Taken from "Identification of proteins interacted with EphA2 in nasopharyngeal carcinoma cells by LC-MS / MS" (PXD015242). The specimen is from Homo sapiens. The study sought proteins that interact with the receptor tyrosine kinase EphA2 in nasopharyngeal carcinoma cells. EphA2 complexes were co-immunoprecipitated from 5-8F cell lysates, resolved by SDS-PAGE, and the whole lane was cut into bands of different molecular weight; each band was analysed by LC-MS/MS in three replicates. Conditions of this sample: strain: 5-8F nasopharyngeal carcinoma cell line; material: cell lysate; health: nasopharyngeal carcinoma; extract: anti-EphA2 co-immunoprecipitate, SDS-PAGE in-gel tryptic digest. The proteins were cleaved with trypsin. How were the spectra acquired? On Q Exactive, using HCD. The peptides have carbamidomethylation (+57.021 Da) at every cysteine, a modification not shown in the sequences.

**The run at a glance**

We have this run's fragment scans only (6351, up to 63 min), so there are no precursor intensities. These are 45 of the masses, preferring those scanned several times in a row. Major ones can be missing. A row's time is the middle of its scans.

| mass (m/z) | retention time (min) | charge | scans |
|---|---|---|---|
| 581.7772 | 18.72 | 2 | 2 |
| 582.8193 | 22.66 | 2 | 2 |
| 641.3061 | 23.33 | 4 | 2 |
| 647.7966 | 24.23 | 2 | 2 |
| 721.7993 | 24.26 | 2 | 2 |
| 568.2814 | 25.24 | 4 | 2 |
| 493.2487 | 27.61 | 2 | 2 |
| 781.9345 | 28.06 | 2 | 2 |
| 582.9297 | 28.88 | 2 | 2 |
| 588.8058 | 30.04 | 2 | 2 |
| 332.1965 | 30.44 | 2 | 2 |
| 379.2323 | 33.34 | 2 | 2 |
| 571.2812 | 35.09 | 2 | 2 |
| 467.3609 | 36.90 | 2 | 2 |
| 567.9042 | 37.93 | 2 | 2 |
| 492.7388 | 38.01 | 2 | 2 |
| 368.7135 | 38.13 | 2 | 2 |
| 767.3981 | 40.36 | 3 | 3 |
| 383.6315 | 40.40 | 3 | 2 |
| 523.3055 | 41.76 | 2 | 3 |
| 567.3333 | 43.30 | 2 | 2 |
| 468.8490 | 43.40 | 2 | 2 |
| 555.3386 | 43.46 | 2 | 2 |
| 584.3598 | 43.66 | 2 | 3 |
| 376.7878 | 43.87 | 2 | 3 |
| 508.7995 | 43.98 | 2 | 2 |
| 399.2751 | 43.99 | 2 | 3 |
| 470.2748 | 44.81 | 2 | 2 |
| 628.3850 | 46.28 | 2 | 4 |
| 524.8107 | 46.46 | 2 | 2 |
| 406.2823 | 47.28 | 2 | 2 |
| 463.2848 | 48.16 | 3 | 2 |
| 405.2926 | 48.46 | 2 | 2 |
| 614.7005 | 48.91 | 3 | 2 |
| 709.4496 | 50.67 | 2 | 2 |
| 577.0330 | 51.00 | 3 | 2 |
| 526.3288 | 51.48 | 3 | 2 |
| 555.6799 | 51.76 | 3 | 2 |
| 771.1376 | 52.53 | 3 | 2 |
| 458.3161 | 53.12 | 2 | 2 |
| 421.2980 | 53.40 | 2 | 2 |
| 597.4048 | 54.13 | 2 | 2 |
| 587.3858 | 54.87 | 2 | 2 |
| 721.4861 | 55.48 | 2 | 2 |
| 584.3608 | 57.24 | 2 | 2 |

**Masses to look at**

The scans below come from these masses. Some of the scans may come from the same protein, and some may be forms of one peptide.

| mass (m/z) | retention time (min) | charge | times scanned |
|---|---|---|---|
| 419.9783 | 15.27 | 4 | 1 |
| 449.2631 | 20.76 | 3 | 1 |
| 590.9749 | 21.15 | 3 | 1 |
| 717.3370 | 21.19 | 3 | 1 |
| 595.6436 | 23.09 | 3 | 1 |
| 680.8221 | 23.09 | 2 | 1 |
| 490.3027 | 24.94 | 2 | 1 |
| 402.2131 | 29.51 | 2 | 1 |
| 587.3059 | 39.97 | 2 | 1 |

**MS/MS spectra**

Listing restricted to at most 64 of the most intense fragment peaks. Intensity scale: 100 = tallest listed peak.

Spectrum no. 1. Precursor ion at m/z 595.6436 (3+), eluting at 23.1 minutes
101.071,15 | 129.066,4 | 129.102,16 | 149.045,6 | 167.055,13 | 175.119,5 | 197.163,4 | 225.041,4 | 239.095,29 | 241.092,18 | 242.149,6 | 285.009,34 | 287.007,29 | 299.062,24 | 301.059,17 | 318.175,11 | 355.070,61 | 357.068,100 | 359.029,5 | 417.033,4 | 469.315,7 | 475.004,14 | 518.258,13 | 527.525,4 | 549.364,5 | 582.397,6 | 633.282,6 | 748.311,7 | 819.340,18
Possible peptides:
#1 KIQVLQQQADDAEE(me)R [moderate]
#2 KIQVLQQQADDAE(me)ER [very weak]
These differ only in where the modification sits.
From: Isoform 2 of Tropomyosin alpha-3 chain (TPM3, P06753-2) (or a close relative)
Matched peaks (first sequence):
101.071,15 (immonium Q) | 129.066,4 (none) | 129.102,16 (none) | 149.045,6 (none) | 167.055,13 (none) | 175.119,5 (y1) | 197.163,4 (none) | 225.041,4 (none) | 239.095,29 (none) | 241.092,18 (none) | 242.149,6 (none) | 285.009,34 (none) | 287.007,29 (none) | 299.062,24 (none) | 301.059,17 (none) | 318.175,11 (y2) | 355.070,61 (none) | 357.068,100 (none) | 359.029,5 (none) | 417.033,4 (none) | 469.315,7 (b4) | 475.004,14 (none) | 518.258,13 (y4) | 527.525,4 (none) | 549.364,5 (none) | 582.397,6 (b5) | 633.282,6 (y5) | 748.311,7 (y6) | 819.340,18 (y7)

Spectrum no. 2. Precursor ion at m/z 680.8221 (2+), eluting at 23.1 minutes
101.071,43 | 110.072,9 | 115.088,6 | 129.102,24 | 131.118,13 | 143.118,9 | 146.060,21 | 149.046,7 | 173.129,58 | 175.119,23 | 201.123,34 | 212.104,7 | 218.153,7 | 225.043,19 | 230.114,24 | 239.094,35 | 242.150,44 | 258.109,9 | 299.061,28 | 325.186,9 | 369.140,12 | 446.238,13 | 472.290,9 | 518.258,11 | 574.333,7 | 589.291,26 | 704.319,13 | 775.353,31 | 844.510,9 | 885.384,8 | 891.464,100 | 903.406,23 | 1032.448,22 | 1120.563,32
Possible peptides:
#1 SLQEQADAAEE(me)R [weak]
#2 SLQEQADAAE(me)ER [weak]
These differ only in where the modification sits.
From: Isoform 5 of Tropomyosin alpha-1 chain (TPM1, P09493-5)
Matched peaks (first sequence):
101.071,43 (immonium Q) | 110.072,9 (none) | 115.088,6 (none) | 129.102,24 (none) | 131.118,13 (none) | 143.118,9 (none) | 146.060,21 (none) | 149.046,7 (none) | 173.129,58 (a2) | 175.119,23 (y1) | 201.123,34 (b2) | 212.104,7 (none) | 218.153,7 (none) | 225.043,19 (none) | 230.114,24 (none) | 239.094,35 (none) | 242.150,44 (none) | 258.109,9 (internal-ADA) | 299.061,28 (none) | 325.186,9 (none) | 369.140,12 (none) | 446.238,13 (none) | 472.290,9 (none) | 518.258,11 (y4) | 574.333,7 (none) | 589.291,26 (y5) | 704.319,13 (y6) | 775.353,31 (y7) | 844.510,9 (none) | 885.384,8 (none) | 891.464,100 (none) | 903.406,23 (y8) | 1032.448,22 (y9) | 1120.563,32 (none)

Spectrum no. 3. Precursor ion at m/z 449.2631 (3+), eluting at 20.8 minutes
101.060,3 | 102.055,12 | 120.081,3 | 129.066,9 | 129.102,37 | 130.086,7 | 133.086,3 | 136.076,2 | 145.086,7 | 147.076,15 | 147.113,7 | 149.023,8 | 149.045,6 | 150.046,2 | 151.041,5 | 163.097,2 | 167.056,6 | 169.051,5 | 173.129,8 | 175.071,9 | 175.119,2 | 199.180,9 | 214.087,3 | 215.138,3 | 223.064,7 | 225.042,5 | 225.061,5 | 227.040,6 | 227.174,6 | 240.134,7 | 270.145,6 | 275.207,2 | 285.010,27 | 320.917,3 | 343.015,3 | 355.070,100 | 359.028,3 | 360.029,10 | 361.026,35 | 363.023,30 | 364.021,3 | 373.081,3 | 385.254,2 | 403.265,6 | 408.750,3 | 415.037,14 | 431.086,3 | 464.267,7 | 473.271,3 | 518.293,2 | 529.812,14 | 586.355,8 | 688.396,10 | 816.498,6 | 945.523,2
Possible peptides:
#1 SSLLEKGLDGAKK [very strong]
From: Dermcidin (DCD, P81605), a common contaminant
Matched peaks:
101.060,3 (none) | 102.055,12 (immonium E) | 120.081,3 (none) | 129.066,9 (none) | 129.102,37 (y1-H2O) | 130.086,7 (y1-NH3) | 133.086,3 (none) | 136.076,2 (none) | 145.086,7 (none) | 147.076,15 (a2) | 147.113,7 (y1) | 149.023,8 (none) | 149.045,6 (none) | 150.046,2 (none) | 151.041,5 (none) | 163.097,2 (none) | 167.056,6 (none) | 169.051,5 (none) | 173.129,8 (none) | 175.071,9 (b2) | 175.119,2 (none) | 199.180,9 (none) | 214.087,3 (none) | 215.138,3 (none) | 223.064,7 (none) | 225.042,5 (none) | 225.061,5 (none) | 227.040,6 (none) | 227.174,6 (none) | 240.134,7 (none) | 270.145,6 (b3-H2O) | 275.207,2 (y2) | 285.010,27 (none) | 320.917,3 (none) | 343.015,3 (none) | 355.070,100 (none) | 359.028,3 (none) | 360.029,10 (none) | 361.026,35 (none) | 363.023,30 (none) | 364.021,3 (none) | 373.081,3 (none) | 385.254,2 (y4-H2O) | 403.265,6 (y4) | 408.750,3 (y8 2+) | 415.037,14 (none) | 431.086,3 (none) | 464.267,7 (y9-H2O 2+) | 473.271,3 (y9 2+) | 518.293,2 (y5) | 529.812,14 (y10 2+) | 586.355,8 (y11 2+) | 688.396,10 (y7) | 816.498,6 (y8) | 945.523,2 (y9)

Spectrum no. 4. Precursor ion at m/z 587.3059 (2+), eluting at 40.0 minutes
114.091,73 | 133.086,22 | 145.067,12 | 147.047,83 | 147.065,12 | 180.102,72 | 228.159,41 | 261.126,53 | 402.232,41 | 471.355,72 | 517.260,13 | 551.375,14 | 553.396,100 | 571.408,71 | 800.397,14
Possible peptides:
#1 IM(ox)LPWDPTGK [strong]
From: Small ribosomal subunit protein uS3 (RPS3, P23396)
Matched peaks:
114.091,73 (none) | 133.086,22 (none) | 145.067,12 (none) | 147.047,83 (none) | 147.065,12 (none) | 180.102,72 (none) | 228.159,41 (none) | 261.126,53 (b2) | 402.232,41 (y4) | 471.355,72 (none) | 517.260,13 (y5) | 551.375,14 (none) | 553.396,100 (none) | 571.408,71 (none) | 800.397,14 (y7)

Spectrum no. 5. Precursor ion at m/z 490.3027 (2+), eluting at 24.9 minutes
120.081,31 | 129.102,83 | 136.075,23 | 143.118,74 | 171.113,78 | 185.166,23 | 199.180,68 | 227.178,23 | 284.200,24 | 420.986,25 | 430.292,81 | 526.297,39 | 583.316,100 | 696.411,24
Possible peptides:
#1 AVLLGPPGAGK [strong]
From: Adenylate kinase 2, mitochondrial (AK2, P54819)
Matched peaks:
120.081,31 (none) | 129.102,83 (y1-H2O) | 136.075,23 (none) | 143.118,74 (a2) | 171.113,78 (b2) | 185.166,23 (none) | 199.180,68 (none) | 227.178,23 (none) | 284.200,24 (b3) | 420.986,25 (none) | 430.292,81 (none) | 526.297,39 (y6) | 583.316,100 (y7) | 696.411,24 (y8)

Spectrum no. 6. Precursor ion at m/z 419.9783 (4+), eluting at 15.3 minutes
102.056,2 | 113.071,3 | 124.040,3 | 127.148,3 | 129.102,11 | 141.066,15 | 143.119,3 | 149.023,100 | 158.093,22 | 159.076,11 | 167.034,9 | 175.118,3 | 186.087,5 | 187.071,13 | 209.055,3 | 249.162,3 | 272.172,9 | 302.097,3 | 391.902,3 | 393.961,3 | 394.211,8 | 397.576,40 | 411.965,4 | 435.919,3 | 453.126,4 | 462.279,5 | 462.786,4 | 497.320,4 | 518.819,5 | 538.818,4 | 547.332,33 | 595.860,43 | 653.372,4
Possible peptides:
#1 NAGEDPGLARQAPKPR [very strong]
From: Dermcidin (DCD, P81605), a common contaminant
Matched peaks:
102.056,2 (immonium E) | 113.071,3 (none) | 124.040,3 (none) | 127.148,3 (none) | 129.102,11 (none) | 141.066,15 (none) | 143.119,3 (none) | 149.023,100 (none) | 158.093,22 (a2) | 159.076,11 (internal-GE-CO) | 167.034,9 (none) | 175.118,3 (y1) | 186.087,5 (b2) | 187.071,13 (internal-GE) | 209.055,3 (none) | 249.162,3 (y4 2+) | 272.172,9 (y2) | 302.097,3 (internal-GED) | 391.902,3 (none) | 393.961,3 (none) | 394.211,8 (none) | 397.576,40 (y11 3+) | 411.965,4 (none) | 435.919,3 (y12 3+) | 453.126,4 (none) | 462.279,5 (y8 2+) | 462.786,4 (none) | 497.320,4 (y4) | 518.819,5 (y9 2+) | 538.818,4 (y10-NH3 2+) | 547.332,33 (y10 2+) | 595.860,43 (y11 2+) | 653.372,4 (y12 2+)

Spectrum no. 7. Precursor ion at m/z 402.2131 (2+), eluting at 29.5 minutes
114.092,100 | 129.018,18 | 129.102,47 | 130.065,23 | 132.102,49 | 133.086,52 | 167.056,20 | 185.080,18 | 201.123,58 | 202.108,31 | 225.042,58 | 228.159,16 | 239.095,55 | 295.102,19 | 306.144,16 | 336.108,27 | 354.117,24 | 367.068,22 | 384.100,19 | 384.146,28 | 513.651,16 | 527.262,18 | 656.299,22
Possible peptides: unassigned

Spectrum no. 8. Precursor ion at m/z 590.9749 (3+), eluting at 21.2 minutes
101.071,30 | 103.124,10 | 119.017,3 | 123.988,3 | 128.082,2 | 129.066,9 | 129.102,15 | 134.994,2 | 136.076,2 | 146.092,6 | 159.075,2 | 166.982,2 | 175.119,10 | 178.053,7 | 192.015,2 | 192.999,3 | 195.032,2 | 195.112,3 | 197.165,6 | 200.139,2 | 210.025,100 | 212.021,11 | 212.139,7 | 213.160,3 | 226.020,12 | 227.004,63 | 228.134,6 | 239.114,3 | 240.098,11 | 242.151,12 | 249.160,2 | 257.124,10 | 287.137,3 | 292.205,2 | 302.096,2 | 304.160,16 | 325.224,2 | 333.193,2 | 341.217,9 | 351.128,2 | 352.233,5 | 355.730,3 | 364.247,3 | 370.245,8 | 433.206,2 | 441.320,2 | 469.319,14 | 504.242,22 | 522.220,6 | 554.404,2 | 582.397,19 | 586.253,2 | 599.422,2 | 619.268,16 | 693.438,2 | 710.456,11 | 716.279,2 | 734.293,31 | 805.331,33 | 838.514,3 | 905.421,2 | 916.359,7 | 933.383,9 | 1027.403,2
Possible peptides:
#1 KIQVLQQQADDAEER [very strong]
From: Isoform 2 of Tropomyosin alpha-3 chain (TPM3, P06753-2) (or a close relative)
Matched peaks:
101.071,30 (immonium Q) | 103.124,10 (none) | 119.017,3 (none) | 123.988,3 (none) | 128.082,2 (none) | 129.066,9 (none) | 129.102,15 (none) | 134.994,2 (none) | 136.076,2 (none) | 146.092,6 (none) | 159.075,2 (none) | 166.982,2 (none) | 175.119,10 (y1) | 178.053,7 (none) | 192.015,2 (none) | 192.999,3 (none) | 195.032,2 (none) | 195.112,3 (none) | 197.165,6 (none) | 200.139,2 (none) | 210.025,100 (none) | 212.021,11 (none) | 212.139,7 (none) | 213.160,3 (none) | 226.020,12 (none) | 227.004,63 (none) | 228.134,6 (none) | 239.114,3 (none) | 240.098,11 (none) | 242.151,12 (none) | 249.160,2 (none) | 257.124,10 (none) | 287.137,3 (y2-NH3) | 292.205,2 (none) | 302.096,2 (internal-ADD) | 304.160,16 (y2) | 325.224,2 (none) | 333.193,2 (none) | 341.217,9 (internal-IQV) | 351.128,2 (none) | 352.233,5 (b3-H2O) | 355.730,3 (b6 2+) | 364.247,3 (none) | 370.245,8 (b3) | 433.206,2 (y3) | 441.320,2 (a4) | 469.319,14 (b4) | 504.242,22 (y4) | 522.220,6 (y9-H2O 2+) | 554.404,2 (a5) | 582.397,19 (b5) | 586.253,2 (y10-H2O 2+) | 599.422,2 (none) | 619.268,16 (y5) | 693.438,2 (b6-NH3) | 710.456,11 (b6) | 716.279,2 (y6-H2O) | 734.293,31 (y6) | 805.331,33 (y7) | 838.514,3 (b7) | 905.421,2 (none) | 916.359,7 (y8-NH3) | 933.383,9 (y8) | 1027.403,2 (none)

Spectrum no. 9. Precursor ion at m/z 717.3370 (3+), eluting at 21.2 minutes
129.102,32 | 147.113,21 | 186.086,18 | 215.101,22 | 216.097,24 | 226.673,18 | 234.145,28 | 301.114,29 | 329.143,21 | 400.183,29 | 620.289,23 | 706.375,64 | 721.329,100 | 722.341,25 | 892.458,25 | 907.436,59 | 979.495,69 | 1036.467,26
Possible peptides:
#1 VDNALQSGNSQESVTE(me)QDSK [very weak]
#2 VDNALQSGNSQESVTEQD(me)SK [very weak]
These differ only in where the modification sits.
From: Immunoglobulin kappa constant (IGKC, P01834) (or a close relative), if the peptide is right
Matched peaks (first sequence):
129.102,32 (y1-H2O) | 147.113,21 (y1) | 186.086,18 (internal-NA) | 215.101,22 (b2) | 216.097,24 (internal-QS) | 226.673,18 (none) | 234.145,28 (y2) | 301.114,29 (internal-DNA) | 329.143,21 (b3) | 400.183,29 (b4) | 620.289,23 (y5) | 706.375,64 (none) | 721.329,100 (y6) | 722.341,25 (none) | 892.458,25 (none) | 907.436,59 (y8) | 979.495,69 (none) | 1036.467,26 (y9)

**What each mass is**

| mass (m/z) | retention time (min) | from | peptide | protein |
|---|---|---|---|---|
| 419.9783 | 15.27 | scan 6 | NAGEDPGLARQAPKPR | DCD, a contaminant |
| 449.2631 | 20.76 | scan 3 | SSLLEKGLDGAKK | DCD, a contaminant |
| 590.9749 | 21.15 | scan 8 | KIQVLQQQADDAEER | TPM3 (or a close relative) |
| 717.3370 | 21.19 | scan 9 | VDNALQSGNSQESVTE(me)QDSK (only a guess) | IGKC (or a close relative), if the peptide is right |
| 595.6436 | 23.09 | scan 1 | KIQVLQQQADDAEE(me)R (site uncertain) | TPM3 (or a close relative) |
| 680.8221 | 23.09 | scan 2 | SLQEQADAAEE(me)R (site uncertain) | TPM1 |
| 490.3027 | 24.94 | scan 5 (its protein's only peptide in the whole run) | AVLLGPPGAGK | AK2 (rests on one peptide) |
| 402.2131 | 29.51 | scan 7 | unlabelled | - |
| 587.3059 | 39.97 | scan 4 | IM(ox)LPWDPTGK | RPS3 |

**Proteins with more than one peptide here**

- Scans 3 and 6: 2 peptides of Dermcidin (DCD, P81605), a common contaminant. These scans cover residues 44-59 and 63-75 of its 110 residues.